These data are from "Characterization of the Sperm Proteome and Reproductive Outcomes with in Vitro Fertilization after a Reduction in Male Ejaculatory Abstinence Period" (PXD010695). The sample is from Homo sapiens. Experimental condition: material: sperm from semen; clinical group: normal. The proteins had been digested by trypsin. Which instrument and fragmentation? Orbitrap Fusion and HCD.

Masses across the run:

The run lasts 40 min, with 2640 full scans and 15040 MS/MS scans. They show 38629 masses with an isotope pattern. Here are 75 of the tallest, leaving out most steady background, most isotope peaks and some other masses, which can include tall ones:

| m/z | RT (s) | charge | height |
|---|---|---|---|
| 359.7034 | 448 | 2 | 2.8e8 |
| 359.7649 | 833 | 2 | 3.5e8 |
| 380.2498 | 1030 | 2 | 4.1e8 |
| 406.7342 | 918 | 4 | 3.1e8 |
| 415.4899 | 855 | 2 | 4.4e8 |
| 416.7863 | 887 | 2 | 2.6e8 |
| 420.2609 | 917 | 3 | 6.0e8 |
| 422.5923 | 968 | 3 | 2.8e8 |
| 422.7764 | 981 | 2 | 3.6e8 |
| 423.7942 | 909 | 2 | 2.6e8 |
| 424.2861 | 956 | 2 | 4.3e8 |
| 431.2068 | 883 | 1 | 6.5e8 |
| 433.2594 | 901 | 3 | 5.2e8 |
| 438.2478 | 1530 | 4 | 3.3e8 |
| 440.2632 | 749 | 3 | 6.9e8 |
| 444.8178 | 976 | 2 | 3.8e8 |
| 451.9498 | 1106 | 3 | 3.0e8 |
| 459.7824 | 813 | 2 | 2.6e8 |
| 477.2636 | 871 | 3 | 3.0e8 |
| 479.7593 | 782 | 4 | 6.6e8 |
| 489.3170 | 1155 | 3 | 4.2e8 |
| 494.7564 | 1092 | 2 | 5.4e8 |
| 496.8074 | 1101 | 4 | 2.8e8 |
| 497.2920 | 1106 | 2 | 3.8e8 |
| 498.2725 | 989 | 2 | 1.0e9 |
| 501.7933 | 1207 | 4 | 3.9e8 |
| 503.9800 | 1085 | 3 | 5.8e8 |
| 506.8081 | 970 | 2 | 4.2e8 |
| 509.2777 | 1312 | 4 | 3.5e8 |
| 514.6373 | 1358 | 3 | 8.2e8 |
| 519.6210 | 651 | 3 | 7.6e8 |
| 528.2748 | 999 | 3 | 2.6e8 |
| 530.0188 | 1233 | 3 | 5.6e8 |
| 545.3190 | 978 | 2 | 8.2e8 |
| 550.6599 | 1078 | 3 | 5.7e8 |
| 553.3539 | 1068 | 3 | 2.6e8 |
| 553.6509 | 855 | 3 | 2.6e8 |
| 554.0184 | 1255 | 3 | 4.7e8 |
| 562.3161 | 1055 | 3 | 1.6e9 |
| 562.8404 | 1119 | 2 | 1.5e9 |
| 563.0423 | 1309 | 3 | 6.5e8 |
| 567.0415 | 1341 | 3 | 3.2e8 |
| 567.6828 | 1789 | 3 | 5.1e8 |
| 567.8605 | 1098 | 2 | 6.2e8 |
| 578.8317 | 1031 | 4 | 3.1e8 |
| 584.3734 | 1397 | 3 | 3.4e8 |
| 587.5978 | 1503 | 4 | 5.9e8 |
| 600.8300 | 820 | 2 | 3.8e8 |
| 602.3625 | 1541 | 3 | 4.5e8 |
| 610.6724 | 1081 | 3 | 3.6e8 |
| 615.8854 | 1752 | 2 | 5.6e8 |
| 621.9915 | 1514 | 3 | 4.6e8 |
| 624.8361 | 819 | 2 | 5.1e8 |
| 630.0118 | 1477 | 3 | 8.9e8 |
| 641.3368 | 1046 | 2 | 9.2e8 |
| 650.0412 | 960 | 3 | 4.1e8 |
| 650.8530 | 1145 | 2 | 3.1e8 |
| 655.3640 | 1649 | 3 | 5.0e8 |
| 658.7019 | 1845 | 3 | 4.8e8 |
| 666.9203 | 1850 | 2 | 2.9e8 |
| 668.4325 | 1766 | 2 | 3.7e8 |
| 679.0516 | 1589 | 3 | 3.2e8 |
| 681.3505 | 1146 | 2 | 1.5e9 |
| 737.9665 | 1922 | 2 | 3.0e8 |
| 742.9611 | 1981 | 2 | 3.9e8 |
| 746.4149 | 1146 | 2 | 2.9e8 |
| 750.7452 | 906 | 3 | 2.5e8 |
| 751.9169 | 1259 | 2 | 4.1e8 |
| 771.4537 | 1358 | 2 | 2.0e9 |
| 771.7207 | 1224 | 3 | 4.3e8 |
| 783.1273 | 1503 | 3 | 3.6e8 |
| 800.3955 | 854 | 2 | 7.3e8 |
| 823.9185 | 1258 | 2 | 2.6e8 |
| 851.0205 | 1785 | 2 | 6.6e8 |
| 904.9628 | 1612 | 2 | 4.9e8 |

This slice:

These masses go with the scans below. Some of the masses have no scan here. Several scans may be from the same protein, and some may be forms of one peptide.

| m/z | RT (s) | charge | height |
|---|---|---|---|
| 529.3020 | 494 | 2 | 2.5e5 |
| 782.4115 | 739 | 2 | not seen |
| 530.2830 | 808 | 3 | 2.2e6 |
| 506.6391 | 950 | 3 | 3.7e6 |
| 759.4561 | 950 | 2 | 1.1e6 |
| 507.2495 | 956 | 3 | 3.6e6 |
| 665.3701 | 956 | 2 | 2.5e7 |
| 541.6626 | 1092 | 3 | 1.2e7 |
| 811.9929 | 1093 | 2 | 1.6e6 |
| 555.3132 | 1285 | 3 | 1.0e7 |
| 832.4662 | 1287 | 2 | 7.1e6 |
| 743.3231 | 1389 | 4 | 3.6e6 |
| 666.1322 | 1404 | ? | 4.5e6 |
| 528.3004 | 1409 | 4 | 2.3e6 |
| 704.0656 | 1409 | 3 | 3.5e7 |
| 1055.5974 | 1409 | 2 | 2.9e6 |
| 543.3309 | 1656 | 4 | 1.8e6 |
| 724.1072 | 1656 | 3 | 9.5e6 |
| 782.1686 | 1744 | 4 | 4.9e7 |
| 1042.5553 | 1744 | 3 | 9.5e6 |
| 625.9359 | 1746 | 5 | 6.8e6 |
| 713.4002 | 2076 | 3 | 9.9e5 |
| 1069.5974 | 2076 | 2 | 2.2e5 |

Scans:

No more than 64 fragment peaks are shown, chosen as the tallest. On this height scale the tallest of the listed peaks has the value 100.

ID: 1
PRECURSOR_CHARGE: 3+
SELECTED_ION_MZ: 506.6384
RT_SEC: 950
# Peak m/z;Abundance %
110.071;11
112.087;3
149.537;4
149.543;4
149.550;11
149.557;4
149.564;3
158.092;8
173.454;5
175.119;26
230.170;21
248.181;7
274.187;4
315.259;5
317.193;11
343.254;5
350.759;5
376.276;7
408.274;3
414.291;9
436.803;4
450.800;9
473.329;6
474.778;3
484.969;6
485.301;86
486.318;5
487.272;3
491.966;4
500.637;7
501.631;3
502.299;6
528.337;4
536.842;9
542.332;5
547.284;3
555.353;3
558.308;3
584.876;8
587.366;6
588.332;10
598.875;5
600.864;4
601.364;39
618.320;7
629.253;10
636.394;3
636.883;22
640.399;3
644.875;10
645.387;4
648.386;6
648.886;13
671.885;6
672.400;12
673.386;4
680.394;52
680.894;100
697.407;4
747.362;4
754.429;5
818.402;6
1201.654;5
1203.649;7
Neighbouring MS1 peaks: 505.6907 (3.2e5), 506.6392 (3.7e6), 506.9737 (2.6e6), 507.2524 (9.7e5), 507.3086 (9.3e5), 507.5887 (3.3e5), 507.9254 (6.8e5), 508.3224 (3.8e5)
Ions assigned: 175.119 [y1 +R]; 317.193 [y3 +AA]; 547.284 [y5 +TE]; 618.320 [y6 +A]; 747.362 [y7 +E]; 818.402 [y8 +A]; 588.332 [y9 2+ +K[TMT6plex]]; 343.254 [b1 +[TMT6plex]-L]; 350.759 [b2 2+ +K[TMT6plex]]; 450.800 [b4 2+ +AE]; 486.318 [b5 2+ +A]; 536.842 [b6 2+ +T]; 601.364 [b7 2+ +E]; 636.883 [b8 2+ +A]; 672.400 [b9 2+ +A]; 158.092 [y1-NH3]; 315.259 [a1]; 500.637 [precursor-H2O 3+]; 112.087 [immonium R-NH3]; 230.170 [whole tag]
Sequence: [TMT6plex]-LK[TMT6plex]AEATEAAR
Match confidence: confident
Source protein: Plectin (PLEC, Q15149)

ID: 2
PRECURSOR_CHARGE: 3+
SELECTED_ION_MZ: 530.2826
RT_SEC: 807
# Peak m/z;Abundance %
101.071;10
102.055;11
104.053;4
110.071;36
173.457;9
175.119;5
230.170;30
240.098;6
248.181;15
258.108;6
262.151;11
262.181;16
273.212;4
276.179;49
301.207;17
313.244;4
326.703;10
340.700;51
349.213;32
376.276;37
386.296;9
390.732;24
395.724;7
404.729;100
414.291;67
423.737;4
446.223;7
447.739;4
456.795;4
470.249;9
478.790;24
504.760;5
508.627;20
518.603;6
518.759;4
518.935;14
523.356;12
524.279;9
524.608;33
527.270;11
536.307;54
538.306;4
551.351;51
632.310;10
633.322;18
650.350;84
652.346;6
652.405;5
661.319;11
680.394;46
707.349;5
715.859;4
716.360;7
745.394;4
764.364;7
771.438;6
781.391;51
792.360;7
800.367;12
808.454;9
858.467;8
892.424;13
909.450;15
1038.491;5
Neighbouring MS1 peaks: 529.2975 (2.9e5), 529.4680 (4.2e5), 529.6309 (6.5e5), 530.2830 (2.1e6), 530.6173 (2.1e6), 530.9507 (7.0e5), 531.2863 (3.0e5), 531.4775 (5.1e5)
Ions assigned: 376.276 [y1 +K[TMT6plex]]; 536.307 [y2 +C[Carbamidomethyl]]; 650.350 [y3 +N]; 781.391 [y4 +M]; 909.450 [y5 +Q]; 1038.491 [y6 +E]; 301.207 [b1 +[TMT6plex]-A]; 414.291 [b2 +I]; 551.351 [b3 +H]; 276.179 [b3 2+]; 680.394 [b4 +E]; 340.700 [b4 2+]; 808.454 [b5 +Q]; 404.729 [b5 2+]; 470.249 [b6 2+ +M]; 527.270 [b7 2+ +N]; 633.322 [y3-NH3]; 764.364 [y4-NH3]; 892.424 [y5-NH3]; 395.724 [b5-H2O 2+]; 518.759 [b7-NH3 2+]; 273.212 [a1]; 386.296 [a2]; 523.356 [a3]; 524.279 [precursor-H2O 3+]; 524.608 [precursor-NH3 3+]; 240.098 [internal-EQ-H2O]; 258.108 [internal-EQ]; 101.071 [immonium Q]; 102.055 [immonium E]; 104.053 [immonium M]; 110.071 [immonium H]; 230.170 [whole tag]
Sequence: [TMT6plex]-AIHEQMNC[Carbamidomethyl]K[TMT6plex]
Match confidence: confident
Source protein: RanBP-type and C3HC4-type zinc finger-containing protein 1 (RBCK1, Q9BYM8)

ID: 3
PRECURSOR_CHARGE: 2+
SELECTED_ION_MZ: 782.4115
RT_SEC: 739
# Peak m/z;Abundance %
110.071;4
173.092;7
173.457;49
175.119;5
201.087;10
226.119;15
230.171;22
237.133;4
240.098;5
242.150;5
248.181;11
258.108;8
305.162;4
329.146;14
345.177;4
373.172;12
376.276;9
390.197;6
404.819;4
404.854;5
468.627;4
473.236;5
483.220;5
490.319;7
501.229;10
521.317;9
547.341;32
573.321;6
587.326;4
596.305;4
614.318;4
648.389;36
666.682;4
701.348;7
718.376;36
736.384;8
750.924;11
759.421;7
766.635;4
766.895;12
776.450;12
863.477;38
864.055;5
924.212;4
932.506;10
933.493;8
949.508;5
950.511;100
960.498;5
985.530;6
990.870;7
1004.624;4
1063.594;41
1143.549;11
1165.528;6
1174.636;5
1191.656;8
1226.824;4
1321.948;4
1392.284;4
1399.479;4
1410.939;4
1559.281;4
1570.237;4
Ions assigned: 376.276 [y1 +K[TMT6plex]]; 490.319 [y2 +N]; 547.341 [y3 +G]; 648.389 [y4 +T]; 776.450 [y5 +Q]; 863.477 [y6 +S]; 950.511 [y7 +S]; 1063.594 [y8 +I]; 1191.656 [y9 +Q]; 173.092 [b2 +AT]; 373.172 [b4 +AE]; 501.229 [b5 +Q]; 614.318 [b6 +I]; 701.348 [b7 +S]; 759.421 [y5-NH3]; 932.506 [y7-H2O]; 933.493 [y7-NH3]; 1174.636 [y9-NH3]; 587.326 [y9-H2O 2+]; 226.119 [b3-H2O]; 483.220 [b5-H2O]; 596.305 [b6-H2O]; 345.177 [a4]; 473.236 [a5]; 201.087 [internal-AE]; 240.098 [internal-EQ-H2O]; 242.150 [internal-QI]; 258.108 [internal-EQ]; 329.146 [internal-AEQ]; 230.171 [whole tag]
Sequence: ATAEQISSQTGNK[TMT6plex]
Match confidence: confident
Source protein: 2,4-dienoyl-CoA reductase [(3E)-enoyl-CoA-producing], mitochondrial (DECR1, Q16698)

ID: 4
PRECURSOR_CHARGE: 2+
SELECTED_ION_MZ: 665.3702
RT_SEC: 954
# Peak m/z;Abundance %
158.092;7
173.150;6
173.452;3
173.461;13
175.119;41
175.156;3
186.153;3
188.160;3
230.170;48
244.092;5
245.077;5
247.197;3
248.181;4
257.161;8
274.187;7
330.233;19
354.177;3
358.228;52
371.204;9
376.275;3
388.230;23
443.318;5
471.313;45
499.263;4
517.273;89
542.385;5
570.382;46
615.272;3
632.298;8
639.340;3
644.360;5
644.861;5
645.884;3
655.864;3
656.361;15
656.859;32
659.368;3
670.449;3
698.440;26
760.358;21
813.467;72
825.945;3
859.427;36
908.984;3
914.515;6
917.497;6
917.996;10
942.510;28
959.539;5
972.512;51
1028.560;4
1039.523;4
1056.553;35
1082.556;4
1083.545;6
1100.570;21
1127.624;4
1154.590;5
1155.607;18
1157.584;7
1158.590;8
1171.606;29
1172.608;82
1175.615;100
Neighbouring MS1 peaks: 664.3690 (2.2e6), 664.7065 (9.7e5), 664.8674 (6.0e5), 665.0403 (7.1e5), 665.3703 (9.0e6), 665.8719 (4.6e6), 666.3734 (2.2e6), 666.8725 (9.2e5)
Ions assigned: 175.119 [y1 +R]; 274.187 [y2 +V]; 388.230 [y3 +N]; 517.273 [y4 +E]; 632.298 [y5 +D]; 760.358 [y6 +Q]; 859.427 [y7 +V]; 972.512 [y8 +L]; 358.228 [b1 +[TMT6plex]-Q]; 471.313 [b2 +L]; 570.382 [b3 +V]; 698.440 [b4 +Q]; 813.467 [b5 +D]; 942.510 [b6 +E]; 1056.553 [b7 +N]; 158.092 [y1-NH3]; 257.161 [y2-NH3]; 371.204 [y3-NH3]; 499.263 [y4-H2O]; 615.272 [y5-NH3]; 1039.523 [b7-NH3]; 330.233 [a1]; 443.318 [a2]; 542.385 [a3]; 670.449 [a4]; 914.515 [a6]; 1028.560 [a7]; 656.361 [precursor-H2O 2+]; 656.859 [precursor-NH3 2+]; 244.092 [internal-QD]; 245.077 [internal-DE]; 230.170 [whole tag]
Sequence: [TMT6plex]-QLVQDENVR
Match confidence: confident
Source protein: Phosphatidylglycerophosphatase and protein-tyrosine phosphatase 1 (PTPMT1, Q8WUK0)

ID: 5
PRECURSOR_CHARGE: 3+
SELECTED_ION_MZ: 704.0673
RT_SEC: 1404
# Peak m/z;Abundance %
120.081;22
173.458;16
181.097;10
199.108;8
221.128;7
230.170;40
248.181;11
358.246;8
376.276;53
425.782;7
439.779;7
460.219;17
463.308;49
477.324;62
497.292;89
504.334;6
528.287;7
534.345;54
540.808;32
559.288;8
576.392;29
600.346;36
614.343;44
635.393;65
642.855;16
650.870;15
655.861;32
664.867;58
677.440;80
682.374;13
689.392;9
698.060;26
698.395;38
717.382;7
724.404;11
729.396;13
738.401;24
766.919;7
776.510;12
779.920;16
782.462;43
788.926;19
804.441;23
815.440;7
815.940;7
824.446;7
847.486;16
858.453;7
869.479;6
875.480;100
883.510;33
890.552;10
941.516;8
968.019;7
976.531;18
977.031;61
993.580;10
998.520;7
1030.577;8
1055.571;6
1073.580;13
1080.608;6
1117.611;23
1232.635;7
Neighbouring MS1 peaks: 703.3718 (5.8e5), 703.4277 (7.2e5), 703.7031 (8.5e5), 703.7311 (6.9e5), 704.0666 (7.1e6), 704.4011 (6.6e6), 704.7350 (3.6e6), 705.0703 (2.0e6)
Ions assigned: 376.276 [y1 +K[TMT6plex]]; 463.308 [y2 +S]; 534.345 [y3 +A]; 635.393 [y4 +T]; 782.462 [y5 +F]; 883.510 [y6 +T]; 1030.577 [y7 +F]; 1117.611 [y8 +S]; 1232.635 [y9 +D]; 358.246 [b2 2+ +[TMT6plex]-K[TMT6plex]Q]; 439.779 [b3 2+ +Y]; 993.580 [b4 +D]; 497.292 [b4 2+]; 1080.608 [b5 +S]; 540.808 [b5 2+]; 614.343 [b6 2+ +F]; 664.867 [b7 2+ +T]; 738.401 [b8 2+ +F]; 788.926 [b9 2+ +T]; 824.446 [b10 2+ +A]; 655.861 [b7-H2O 2+]; 729.396 [b8-H2O 2+]; 779.920 [b9-H2O 2+]; 815.440 [b10-H2O 2+]; 698.060 [precursor-H2O 3+]; 698.395 [precursor-NH3 3+]; 120.081 [immonium F]; 230.170 [whole tag]; 815.940 [b10-H2O 2+ isotope]
Sequence: [TMT6plex]-K[TMT6plex]QYDSFTFTASK[TMT6plex]
Match confidence: confident
Source protein: Transmembrane emp24 domain-containing protein 7 (TMED7, Q9Y3B3) (or a close relative)

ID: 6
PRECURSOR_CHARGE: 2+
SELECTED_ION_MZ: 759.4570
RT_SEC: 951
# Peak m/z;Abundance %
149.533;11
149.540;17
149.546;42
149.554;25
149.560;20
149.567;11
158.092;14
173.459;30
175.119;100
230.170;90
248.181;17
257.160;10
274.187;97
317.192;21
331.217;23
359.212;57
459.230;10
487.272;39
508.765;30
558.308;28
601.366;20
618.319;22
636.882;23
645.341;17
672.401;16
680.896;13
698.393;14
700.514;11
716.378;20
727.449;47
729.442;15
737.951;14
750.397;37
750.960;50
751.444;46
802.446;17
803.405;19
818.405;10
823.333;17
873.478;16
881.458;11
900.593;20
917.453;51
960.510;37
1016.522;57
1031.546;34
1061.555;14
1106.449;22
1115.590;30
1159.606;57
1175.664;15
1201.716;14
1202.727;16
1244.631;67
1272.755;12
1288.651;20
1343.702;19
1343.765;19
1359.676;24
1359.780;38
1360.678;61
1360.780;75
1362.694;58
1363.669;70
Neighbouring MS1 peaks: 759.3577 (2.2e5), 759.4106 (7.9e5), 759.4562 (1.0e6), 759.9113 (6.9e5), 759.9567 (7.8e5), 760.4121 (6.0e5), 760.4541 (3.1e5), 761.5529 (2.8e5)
The same neutral mass as scan 1, at another charge and at about the same time. Recurring here: scan 1's b7 2+, b8 2+, b9 2+, y1, y3, y6 and y8.
Ions assigned: 175.119 [y1 +R]; 317.192 [y3 +AA]; 618.319 [y6 +ATE]; 818.405 [y8 +AE]; 1175.664 [y9 +K[TMT6plex]]; 700.514 [b2 +[TMT6plex]-LK[TMT6plex]]; 900.593 [b4 +AE]; 1201.716 [b7 +ATE]; 601.366 [b7 2+]; 1272.755 [b8 +A]; 636.882 [b8 2+]; 672.401 [b9 2+ +A]; 158.092 [y1-NH3]; 230.170 [whole tag]; 1202.727 [b7 isotope]
Sequence: [TMT6plex]-LK[TMT6plex]AEATEAAR
Match confidence: confident
Source protein: Plectin (PLEC, Q15149)

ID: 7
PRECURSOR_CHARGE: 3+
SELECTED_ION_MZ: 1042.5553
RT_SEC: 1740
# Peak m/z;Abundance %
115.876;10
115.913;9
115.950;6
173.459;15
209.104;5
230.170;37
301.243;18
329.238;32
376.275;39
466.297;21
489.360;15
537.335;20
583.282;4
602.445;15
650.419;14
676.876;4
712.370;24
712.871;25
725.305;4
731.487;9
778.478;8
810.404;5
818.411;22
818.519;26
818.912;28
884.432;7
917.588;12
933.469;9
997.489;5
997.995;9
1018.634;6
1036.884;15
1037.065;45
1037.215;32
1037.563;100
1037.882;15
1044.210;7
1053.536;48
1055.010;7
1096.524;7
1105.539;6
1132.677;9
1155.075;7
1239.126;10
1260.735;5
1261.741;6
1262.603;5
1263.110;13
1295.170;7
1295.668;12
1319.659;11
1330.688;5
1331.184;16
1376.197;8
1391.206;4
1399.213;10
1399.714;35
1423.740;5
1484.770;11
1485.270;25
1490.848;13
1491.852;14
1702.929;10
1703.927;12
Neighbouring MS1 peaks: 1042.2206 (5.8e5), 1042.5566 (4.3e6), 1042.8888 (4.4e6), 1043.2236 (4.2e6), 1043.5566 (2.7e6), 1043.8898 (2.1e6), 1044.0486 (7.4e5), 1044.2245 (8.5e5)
Ions assigned: 376.275 [y1 +K[TMT6plex]]; 489.360 [y2 +I]; 602.445 [y3 +L]; 731.487 [y4 +E]; 818.519 [y5 +S]; 917.588 [y6 +V]; 1018.634 [y7 +T]; 1132.677 [y8 +N]; 1260.735 [y9 +Q]; 1490.848 [y11 +MV]; 1702.929 [y13 +PD]; 1037.065 [y16 2+ +VRD]; 1295.170 [y20 2+]; 1330.688 [y21 2+ +A]; 1399.213 [y22 2+ +H]; 329.238 [b1 +[TMT6plex]-V]; 466.297 [b2 +H]; 537.335 [b3 +A]; 650.419 [b4 +I]; 778.478 [b5 +Q]; 1053.536 [b7 +C[Carbamidomethyl]D]; 1423.740 [b10 +VRD]; 712.370 [b10 2+]; 818.411 [b12 2+ +PD]; 933.469 [b14 2+ +MV]; 997.489 [b15 2+ +Q]; 1262.603 [b20 2+]; 1096.524 [b17-NH3 2+]; 301.243 [a1]; 1036.884 [precursor-NH3 3+]; 209.104 [internal-HA]; 230.170 [whole tag]; 712.871 [b10 2+ isotope]; 818.912 [b12 2+ isotope]; 997.995 [b15 2+ isotope]; 1037.215 [precursor-NH3 3+ isotope]; 1037.563 [y16 2+ isotope]; 1261.741 [y9 isotope]; 1263.110 [b20 2+ isotope]; 1295.668 [y20 2+ isotope]; 1331.184 [y21 2+ isotope]; 1491.852 [y11 isotope]; 1703.927 [y13 isotope]
Sequence: [TMT6plex]-VHAIQC[Carbamidomethyl]DVRDPDMVQNTVSELIK[TMT6plex]
Match confidence: confident
Source protein: 2,4-dienoyl-CoA reductase [(3E)-enoyl-CoA-producing], mitochondrial (DECR1, Q16698)

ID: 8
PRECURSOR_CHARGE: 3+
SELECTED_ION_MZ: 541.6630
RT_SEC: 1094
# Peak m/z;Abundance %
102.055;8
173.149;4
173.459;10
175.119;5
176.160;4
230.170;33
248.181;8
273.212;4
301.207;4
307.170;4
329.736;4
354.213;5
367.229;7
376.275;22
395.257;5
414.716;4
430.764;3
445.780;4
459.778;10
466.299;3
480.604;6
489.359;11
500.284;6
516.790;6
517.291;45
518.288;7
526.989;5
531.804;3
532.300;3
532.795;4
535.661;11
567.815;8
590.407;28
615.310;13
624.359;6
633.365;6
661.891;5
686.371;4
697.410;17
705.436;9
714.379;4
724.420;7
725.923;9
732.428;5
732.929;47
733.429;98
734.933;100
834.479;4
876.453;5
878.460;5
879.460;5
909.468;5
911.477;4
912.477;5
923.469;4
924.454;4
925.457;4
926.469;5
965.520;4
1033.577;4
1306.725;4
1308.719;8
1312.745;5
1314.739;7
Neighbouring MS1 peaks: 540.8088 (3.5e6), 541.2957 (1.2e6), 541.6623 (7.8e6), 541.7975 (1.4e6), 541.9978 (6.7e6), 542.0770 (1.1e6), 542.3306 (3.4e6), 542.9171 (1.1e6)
Ions assigned: 376.275 [y1 +K[TMT6plex]]; 489.359 [y2 +L]; 590.407 [y3 +T]; 705.436 [y4 +D]; 834.479 [y5 +E]; 965.520 [y6 +M]; 661.891 [y7 2+ +K[TMT6plex]]; 301.207 [b1 +[TMT6plex]-A]; 329.736 [b2 2+ +K[TMT6plex]]; 395.257 [b3 2+ +M]; 459.778 [b4 2+ +E]; 1033.577 [b5 +D]; 517.291 [b5 2+]; 567.815 [b6 2+ +T]; 624.359 [b7 2+ +L]; 273.212 [a1]; 535.661 [precursor-H2O 3+]; 102.055 [immonium E]; 230.170 [whole tag]
Sequence: [TMT6plex]-AK[TMT6plex]MEDTLK[TMT6plex]
Match confidence: confident
Source protein: Glycine--tRNA ligase (GARS1, P41250)

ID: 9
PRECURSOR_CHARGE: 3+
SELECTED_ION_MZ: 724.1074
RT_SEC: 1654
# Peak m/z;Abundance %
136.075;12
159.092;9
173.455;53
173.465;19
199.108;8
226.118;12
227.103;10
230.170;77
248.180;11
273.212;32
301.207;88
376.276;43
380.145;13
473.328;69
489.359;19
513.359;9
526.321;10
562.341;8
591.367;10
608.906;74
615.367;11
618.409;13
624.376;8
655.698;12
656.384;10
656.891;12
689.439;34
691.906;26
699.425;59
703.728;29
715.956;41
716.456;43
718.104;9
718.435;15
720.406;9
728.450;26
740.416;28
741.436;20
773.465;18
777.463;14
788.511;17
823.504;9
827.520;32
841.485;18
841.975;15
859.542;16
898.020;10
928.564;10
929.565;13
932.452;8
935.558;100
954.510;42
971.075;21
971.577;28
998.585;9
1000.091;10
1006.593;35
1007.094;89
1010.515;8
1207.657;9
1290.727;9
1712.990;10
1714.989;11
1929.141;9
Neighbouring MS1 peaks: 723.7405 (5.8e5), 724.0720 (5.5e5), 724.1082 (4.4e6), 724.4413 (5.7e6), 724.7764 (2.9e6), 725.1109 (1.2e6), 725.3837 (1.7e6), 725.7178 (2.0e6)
Ions assigned: 376.276 [y1 +K[TMT6plex]]; 489.359 [y2 +L]; 618.409 [y3 +E]; 689.439 [y4 +A]; 788.511 [y5 +V]; 859.542 [y6 +A]; 608.906 [y7 2+ +K[TMT6plex]]; 715.956 [y9 2+ +VD]; 773.465 [y10 2+ +D]; 935.558 [y13 2+ +PQV]; 301.207 [b1 +[TMT6plex]-A]; 526.321 [b3 +PQ]; 740.416 [b5 +VD]; 954.510 [b7 +VD]; 656.384 [b8 2+ +K[TMT6plex]]; 691.906 [b9 2+ +A]; 741.436 [b10 2+ +V]; 841.485 [b12 2+ +AE]; 898.020 [b13 2+ +L]; 273.212 [a1]; 718.104 [precursor-H2O 3+]; 718.435 [precursor-NH3 3+]; 226.118 [internal-PQ]; 230.170 [whole tag]; 656.891 [b8 2+ isotope]; 716.456 [y9 2+ isotope]
Sequence: [TMT6plex]-APQVDVDK[TMT6plex]AVAELK[TMT6plex]
Match confidence: confident
Source protein: Glycine--tRNA ligase (GARS1, P41250)

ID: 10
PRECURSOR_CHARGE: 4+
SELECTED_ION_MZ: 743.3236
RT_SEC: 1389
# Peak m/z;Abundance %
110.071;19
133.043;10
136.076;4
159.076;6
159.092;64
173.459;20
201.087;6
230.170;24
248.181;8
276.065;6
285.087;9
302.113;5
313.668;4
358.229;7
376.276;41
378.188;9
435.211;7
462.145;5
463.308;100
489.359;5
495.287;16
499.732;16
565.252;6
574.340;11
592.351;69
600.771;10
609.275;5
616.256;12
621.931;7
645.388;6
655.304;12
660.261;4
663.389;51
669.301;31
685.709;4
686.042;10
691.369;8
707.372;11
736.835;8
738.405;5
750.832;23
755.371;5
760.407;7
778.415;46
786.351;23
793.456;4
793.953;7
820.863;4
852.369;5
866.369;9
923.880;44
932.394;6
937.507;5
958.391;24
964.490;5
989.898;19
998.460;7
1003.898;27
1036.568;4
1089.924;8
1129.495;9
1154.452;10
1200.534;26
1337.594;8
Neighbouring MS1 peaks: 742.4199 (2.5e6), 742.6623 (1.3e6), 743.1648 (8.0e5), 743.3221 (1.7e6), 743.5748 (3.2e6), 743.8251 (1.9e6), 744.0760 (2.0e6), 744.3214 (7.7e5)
Ions assigned: 376.276 [y1 +K[TMT6plex]]; 463.308 [y2 +S]; 592.351 [y3 +E]; 663.389 [y4 +A]; 778.415 [y5 +D]; 964.490 [y6 +W]; 358.229 [b1 +[TMT6plex]-Q]; 495.287 [b2 +H]; 313.668 [b3 2+ +M]; 755.371 [b4 +E]; 378.188 [b4 2+]; 435.211 [b5 2+ +N]; 998.460 [b6 +E]; 499.732 [b6 2+]; 1129.495 [b7 +M]; 565.252 [b7 2+]; 1200.534 [b8 +A]; 600.771 [b8 2+]; 1337.594 [b9 +H]; 669.301 [b9 2+]; 750.832 [b10 2+ +Y]; 786.351 [b11 2+ +A]; 866.369 [b12 2+ +C[Carbamidomethyl]]; 923.880 [b13 2+ +D]; 616.256 [b13 3+]; 1003.898 [b14 2+ +C[Carbamidomethyl]]; 1154.452 [b16 2+ +WD]; 574.340 [y3-H2O]; 760.407 [y5-H2O]; 201.087 [internal-AE]; 276.065 [internal-C[Carbamidomethyl]D]; 302.113 [internal-WD]; 462.145 [internal-DC[Carbamidomethyl]W]; 110.071 [immonium H]; 133.043 [immonium C(cam)]; 136.076 [immonium Y]; 159.092 [immonium W]; 230.170 [whole tag]
Sequence: [TMT6plex]-QHMENEMAHYAC[Carbamidomethyl]DC[Carbamidomethyl]WDAESK[TMT6plex]
Match confidence: confident
Source protein: Glycine--tRNA ligase (GARS1, P41250)

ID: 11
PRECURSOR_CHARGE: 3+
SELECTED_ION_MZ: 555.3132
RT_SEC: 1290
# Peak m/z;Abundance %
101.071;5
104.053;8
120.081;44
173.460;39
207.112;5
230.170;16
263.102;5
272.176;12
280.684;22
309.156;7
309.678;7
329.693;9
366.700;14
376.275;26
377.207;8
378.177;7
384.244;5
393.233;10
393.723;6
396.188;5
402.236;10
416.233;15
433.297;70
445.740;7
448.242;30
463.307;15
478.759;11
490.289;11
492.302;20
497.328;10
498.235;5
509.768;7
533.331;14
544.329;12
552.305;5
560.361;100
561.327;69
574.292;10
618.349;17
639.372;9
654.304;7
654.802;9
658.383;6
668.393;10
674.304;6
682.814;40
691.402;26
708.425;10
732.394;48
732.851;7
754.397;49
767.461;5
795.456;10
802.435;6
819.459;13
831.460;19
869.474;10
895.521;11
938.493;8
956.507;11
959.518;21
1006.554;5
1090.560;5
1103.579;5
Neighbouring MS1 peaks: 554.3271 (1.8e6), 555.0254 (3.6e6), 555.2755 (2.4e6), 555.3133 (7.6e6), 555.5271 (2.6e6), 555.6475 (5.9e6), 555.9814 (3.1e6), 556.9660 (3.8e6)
Ions assigned: 376.275 [y1 +K[TMT6plex]]; 433.297 [y2 +G]; 708.425 [y4 +FQ]; 795.456 [y5 +S]; 1006.554 [y7 +PN]; 552.305 [y8 2+ +P]; 448.242 [b2 +[TMT6plex]-AM[Oxidation]]; 561.327 [b3 +L]; 658.383 [b4 +P]; 869.474 [b6 +PN]; 956.507 [b7 +S]; 1103.579 [b8 +F]; 544.329 [y3-NH3]; 691.402 [y4-NH3]; 384.244 [b2-CH4SO]; 497.328 [b3-CH4SO]; 938.493 [b7-H2O]; 533.331 [a3]; 309.156 [internal-PPN]; 396.188 [internal-PPNS]; 101.071 [immonium Q]; 104.053 [immonium M]; 120.081 [immonium F]; 230.170 [whole tag]
Sequence: [TMT6plex]-AM[Oxidation]LPPNSFQGK[TMT6plex]
Match confidence: confident
Source protein: 2,4-dienoyl-CoA reductase [(3E)-enoyl-CoA-producing], mitochondrial (DECR1, Q16698)

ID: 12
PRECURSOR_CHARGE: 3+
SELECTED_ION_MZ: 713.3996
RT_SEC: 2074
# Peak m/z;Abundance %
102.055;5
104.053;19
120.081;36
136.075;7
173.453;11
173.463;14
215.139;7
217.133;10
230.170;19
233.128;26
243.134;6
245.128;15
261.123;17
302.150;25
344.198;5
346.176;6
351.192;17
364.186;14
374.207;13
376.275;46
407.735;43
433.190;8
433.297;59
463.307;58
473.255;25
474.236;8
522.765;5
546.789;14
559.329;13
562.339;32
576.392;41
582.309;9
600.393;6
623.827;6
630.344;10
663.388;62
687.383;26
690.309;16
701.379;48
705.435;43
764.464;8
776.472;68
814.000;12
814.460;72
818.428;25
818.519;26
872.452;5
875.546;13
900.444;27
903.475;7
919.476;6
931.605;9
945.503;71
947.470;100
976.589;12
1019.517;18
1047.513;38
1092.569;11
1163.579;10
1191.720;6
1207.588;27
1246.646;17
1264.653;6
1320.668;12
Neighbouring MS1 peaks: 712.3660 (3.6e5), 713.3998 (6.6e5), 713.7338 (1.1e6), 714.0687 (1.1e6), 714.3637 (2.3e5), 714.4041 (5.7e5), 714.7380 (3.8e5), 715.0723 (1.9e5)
Ions assigned: 376.275 [y1 +K[TMT6plex]]; 463.307 [y2 +S]; 576.392 [y3 +L]; 705.435 [y4 +E]; 818.519 [y5 +I]; 931.605 [y6 +L]; 1191.720 [y8 +PY]; 559.329 [b3 +[TMT6plex]-TLD]; 687.383 [b4 +Q]; 818.428 [b5 +M]; 947.470 [b6 +E]; 1207.588 [b8 +PY]; 1320.668 [b9 +L]; 919.476 [a6]; 374.207 [internal-PYL]; 102.055 [immonium E]; 104.053 [immonium M]; 136.075 [immonium Y]; 230.170 [whole tag]
Sequence: [TMT6plex]-TLDQMEPYLIELSK[TMT6plex]
Match confidence: confident
Source protein: Diphthine--ammonia ligase (DPH6, Q7L8W6)

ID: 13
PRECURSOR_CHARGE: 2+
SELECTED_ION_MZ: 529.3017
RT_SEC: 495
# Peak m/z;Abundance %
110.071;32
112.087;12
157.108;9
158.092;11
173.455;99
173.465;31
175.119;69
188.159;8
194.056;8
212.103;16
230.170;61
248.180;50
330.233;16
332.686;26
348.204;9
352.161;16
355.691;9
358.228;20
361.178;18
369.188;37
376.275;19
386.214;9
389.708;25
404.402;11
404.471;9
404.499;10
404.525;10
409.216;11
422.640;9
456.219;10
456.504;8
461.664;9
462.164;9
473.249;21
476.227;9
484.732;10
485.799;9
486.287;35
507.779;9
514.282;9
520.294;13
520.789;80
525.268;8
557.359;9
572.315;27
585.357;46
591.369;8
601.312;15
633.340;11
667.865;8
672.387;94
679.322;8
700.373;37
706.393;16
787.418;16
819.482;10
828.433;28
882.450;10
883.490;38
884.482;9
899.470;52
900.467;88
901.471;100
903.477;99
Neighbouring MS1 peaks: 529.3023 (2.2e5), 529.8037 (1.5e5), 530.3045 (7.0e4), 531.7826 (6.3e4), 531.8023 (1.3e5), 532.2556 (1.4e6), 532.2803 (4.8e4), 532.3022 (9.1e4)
Ions assigned: 175.119 [y1 +R]; 386.214 [y3 +PN]; 473.249 [y4 +S]; 572.315 [y5 +V]; 700.373 [y6 +Q]; 358.228 [b1 +[TMT6plex]-Q]; 486.287 [b2 +Q]; 585.357 [b3 +V]; 672.387 [b4 +S]; 883.490 [b6 +PN]; 157.108 [y1-H2O]; 158.092 [y1-NH3]; 369.188 [y3-NH3]; 456.219 [y4-NH3]; 330.233 [a1]; 557.359 [a3]; 520.294 [precursor-H2O 2+]; 520.789 [precursor-NH3 2+]; 112.087 [immonium R-NH3]; 230.170 [whole tag]
Sequence: [TMT6plex]-QQVSPNR
Match confidence: fairly confident
Source protein: Cytoplasmic dynein 2 intermediate chain 1 (DYNC2I1, Q8WVS4)

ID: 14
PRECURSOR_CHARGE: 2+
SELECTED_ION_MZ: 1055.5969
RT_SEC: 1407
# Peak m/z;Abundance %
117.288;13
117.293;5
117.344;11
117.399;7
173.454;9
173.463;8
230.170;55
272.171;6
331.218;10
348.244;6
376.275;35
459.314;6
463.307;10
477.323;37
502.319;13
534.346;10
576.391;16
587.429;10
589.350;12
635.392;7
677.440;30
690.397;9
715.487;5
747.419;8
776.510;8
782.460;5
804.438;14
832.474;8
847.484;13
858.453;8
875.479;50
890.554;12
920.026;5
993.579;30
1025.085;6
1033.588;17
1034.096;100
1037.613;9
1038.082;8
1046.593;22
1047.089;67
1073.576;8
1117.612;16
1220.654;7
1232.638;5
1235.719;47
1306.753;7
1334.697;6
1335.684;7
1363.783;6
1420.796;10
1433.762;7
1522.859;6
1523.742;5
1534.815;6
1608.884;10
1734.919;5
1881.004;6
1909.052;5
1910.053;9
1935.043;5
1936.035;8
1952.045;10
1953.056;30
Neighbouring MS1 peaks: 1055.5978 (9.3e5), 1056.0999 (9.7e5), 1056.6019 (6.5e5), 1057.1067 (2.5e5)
Same neutral mass as scan 5, at another charge and at about the same time. The peaks in common include scan 5's b4, y1, y2, y3, y4, y5, y8 and y9.
Ions assigned: 376.275 [y1 +K[TMT6plex]]; 463.307 [y2 +S]; 534.346 [y3 +A]; 635.392 [y4 +T]; 782.460 [y5 +F]; 1117.612 [y8 +SFT]; 1232.638 [y9 +D]; 1523.742 [y11 +QY]; 587.429 [b1 +[TMT6plex]-K[TMT6plex]]; 715.487 [b2 +Q]; 993.579 [b4 +YD]; 1734.919 [b11]; 1046.593 [precursor-H2O 2+]; 1047.089 [precursor-NH3 2+]; 230.170 [whole tag]
Sequence: [TMT6plex]-K[TMT6plex]QYDSFTFTASK[TMT6plex]
Match confidence: confident
Source protein: Transmembrane emp24 domain-containing protein 7 (TMED7, Q9Y3B3) (or a close relative)

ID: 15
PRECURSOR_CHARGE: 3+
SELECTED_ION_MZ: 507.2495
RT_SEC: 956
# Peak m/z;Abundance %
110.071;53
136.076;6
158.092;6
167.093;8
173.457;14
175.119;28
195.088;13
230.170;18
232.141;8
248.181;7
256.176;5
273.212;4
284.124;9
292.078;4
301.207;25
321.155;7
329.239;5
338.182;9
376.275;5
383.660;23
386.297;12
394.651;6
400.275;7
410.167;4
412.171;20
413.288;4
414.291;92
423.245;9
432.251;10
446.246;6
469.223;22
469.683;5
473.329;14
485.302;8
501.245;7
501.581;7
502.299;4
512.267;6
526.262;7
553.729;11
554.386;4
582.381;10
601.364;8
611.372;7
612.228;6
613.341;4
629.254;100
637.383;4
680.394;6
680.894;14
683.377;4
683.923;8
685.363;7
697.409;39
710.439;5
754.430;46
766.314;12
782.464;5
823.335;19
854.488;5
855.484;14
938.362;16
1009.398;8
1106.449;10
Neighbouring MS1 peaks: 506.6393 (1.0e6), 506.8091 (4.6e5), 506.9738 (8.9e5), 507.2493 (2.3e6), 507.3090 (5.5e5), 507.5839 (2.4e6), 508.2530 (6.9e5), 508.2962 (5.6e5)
Ions assigned: 175.119 [y1 +R]; 338.182 [y2 +Y]; 469.223 [y3 +M]; 629.254 [y4 +C[Carbamidomethyl]]; 766.314 [y5 +H]; 383.660 [y5 2+]; 823.335 [y6 +G]; 412.171 [y6 2+]; 938.362 [y7 +D]; 469.683 [y7 2+]; 1009.398 [y8 +A]; 1106.449 [y9 +P]; 553.729 [y9 2+]; 301.207 [b1 +[TMT6plex]-A]; 414.291 [b2 +I]; 582.381 [b4 +PA]; 697.409 [b5 +D]; 754.430 [b6 +G]; 446.246 [b7 2+ +H]; 526.262 [b8 2+ +C[Carbamidomethyl]]; 158.092 [y1-NH3]; 321.155 [y2-NH3]; 612.228 [y4-NH3]; 273.212 [a1]; 386.297 [a2]; 554.386 [a4]; 501.245 [precursor-H2O 3+]; 167.093 [internal-GH-CO]; 195.088 [internal-GH]; 284.124 [internal-PAD]; 292.078 [internal-C[Carbamidomethyl]M]; 110.071 [immonium H]; 136.076 [immonium Y]; 230.170 [whole tag]; 501.581 [precursor-H2O 3+ isotope]
Sequence: [TMT6plex]-AIPADGHC[Carbamidomethyl]MYR
Match confidence: confident
Source protein: OTU domain-containing protein 6A (OTUD6A, Q7L8S5)

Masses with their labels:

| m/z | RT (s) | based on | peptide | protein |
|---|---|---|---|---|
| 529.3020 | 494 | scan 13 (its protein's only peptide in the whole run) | [TMT6plex]-QQVSPNR | DYNC2I1 (rests on one peptide) |
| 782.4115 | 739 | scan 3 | ATAEQISSQTGNK[TMT6plex] | DECR1 |
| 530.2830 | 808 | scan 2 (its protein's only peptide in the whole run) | [TMT6plex]-AIHEQMNC[Carbamidomethyl]K[TMT6plex] | RBCK1 (rests on one peptide) |
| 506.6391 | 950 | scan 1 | [TMT6plex]-LK[TMT6plex]AEATEAAR | PLEC |
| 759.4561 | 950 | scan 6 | [TMT6plex]-LK[TMT6plex]AEATEAAR | PLEC |
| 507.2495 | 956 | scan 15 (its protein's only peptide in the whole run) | [TMT6plex]-AIPADGHC[Carbamidomethyl]MYR | OTUD6A (rests on one peptide) |
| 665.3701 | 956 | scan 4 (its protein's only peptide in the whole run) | [TMT6plex]-QLVQDENVR | PTPMT1 (rests on one peptide) |
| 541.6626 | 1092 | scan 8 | [TMT6plex]-AK[TMT6plex]MEDTLK[TMT6plex] | GARS1 |
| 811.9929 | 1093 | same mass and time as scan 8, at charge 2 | [TMT6plex]-AK[TMT6plex]MEDTLK[TMT6plex] | GARS1 |
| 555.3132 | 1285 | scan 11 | [TMT6plex]-AM[Oxidation]LPPNSFQGK[TMT6plex] | DECR1 |
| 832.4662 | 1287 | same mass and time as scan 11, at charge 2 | [TMT6plex]-AM[Oxidation]LPPNSFQGK[TMT6plex] | DECR1 |
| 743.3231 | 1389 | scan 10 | [TMT6plex]-QHMENEMAHYAC[Carbamidomethyl]DC[Carbamidomethyl]WDAESK[TMT6plex] | GARS1 |
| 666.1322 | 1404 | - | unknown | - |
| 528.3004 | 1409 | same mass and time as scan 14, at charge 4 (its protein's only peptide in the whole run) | [TMT6plex]-K[TMT6plex]QYDSFTFTASK[TMT6plex] | TMED7 (or a close relative) (rests on one peptide) |
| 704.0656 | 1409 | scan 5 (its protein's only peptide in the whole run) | [TMT6plex]-K[TMT6plex]QYDSFTFTASK[TMT6plex] | TMED7 (or a close relative) (rests on one peptide) |
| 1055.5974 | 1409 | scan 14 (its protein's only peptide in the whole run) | [TMT6plex]-K[TMT6plex]QYDSFTFTASK[TMT6plex] | TMED7 (or a close relative) (rests on one peptide) |
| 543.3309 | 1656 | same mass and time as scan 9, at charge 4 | [TMT6plex]-APQVDVDK[TMT6plex]AVAELK[TMT6plex] | GARS1 |
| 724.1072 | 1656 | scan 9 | [TMT6plex]-APQVDVDK[TMT6plex]AVAELK[TMT6plex] | GARS1 |
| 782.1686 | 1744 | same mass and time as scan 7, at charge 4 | [TMT6plex]-VHAIQC[Carbamidomethyl]DVRDPDMVQNTVSELIK[TMT6plex] | DECR1 |
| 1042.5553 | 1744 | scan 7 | [TMT6plex]-VHAIQC[Carbamidomethyl]DVRDPDMVQNTVSELIK[TMT6plex] | DECR1 |
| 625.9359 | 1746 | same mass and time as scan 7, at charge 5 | [TMT6plex]-VHAIQC[Carbamidomethyl]DVRDPDMVQNTVSELIK[TMT6plex] | DECR1 |
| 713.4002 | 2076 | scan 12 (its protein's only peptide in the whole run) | [TMT6plex]-TLDQMEPYLIELSK[TMT6plex] | DPH6 (rests on one peptide) |
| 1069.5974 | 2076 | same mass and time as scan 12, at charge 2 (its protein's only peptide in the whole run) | [TMT6plex]-TLDQMEPYLIELSK[TMT6plex] | DPH6 (rests on one peptide) |

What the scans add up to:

- Scans 3, 7 and 11: 3 peptides of 2,4-dienoyl-CoA reductase [(3E)-enoyl-CoA-producing], mitochondrial (DECR1, Q16698). These scans cover residues 50-60 and 98-133 of its 335 residues.
- Scans 8, 9 and 10: 3 peptides of Glycine--tRNA ligase (GARS1, P41250). These scans cover residues 86-99, 122-129 and 431-450 of its 739 residues.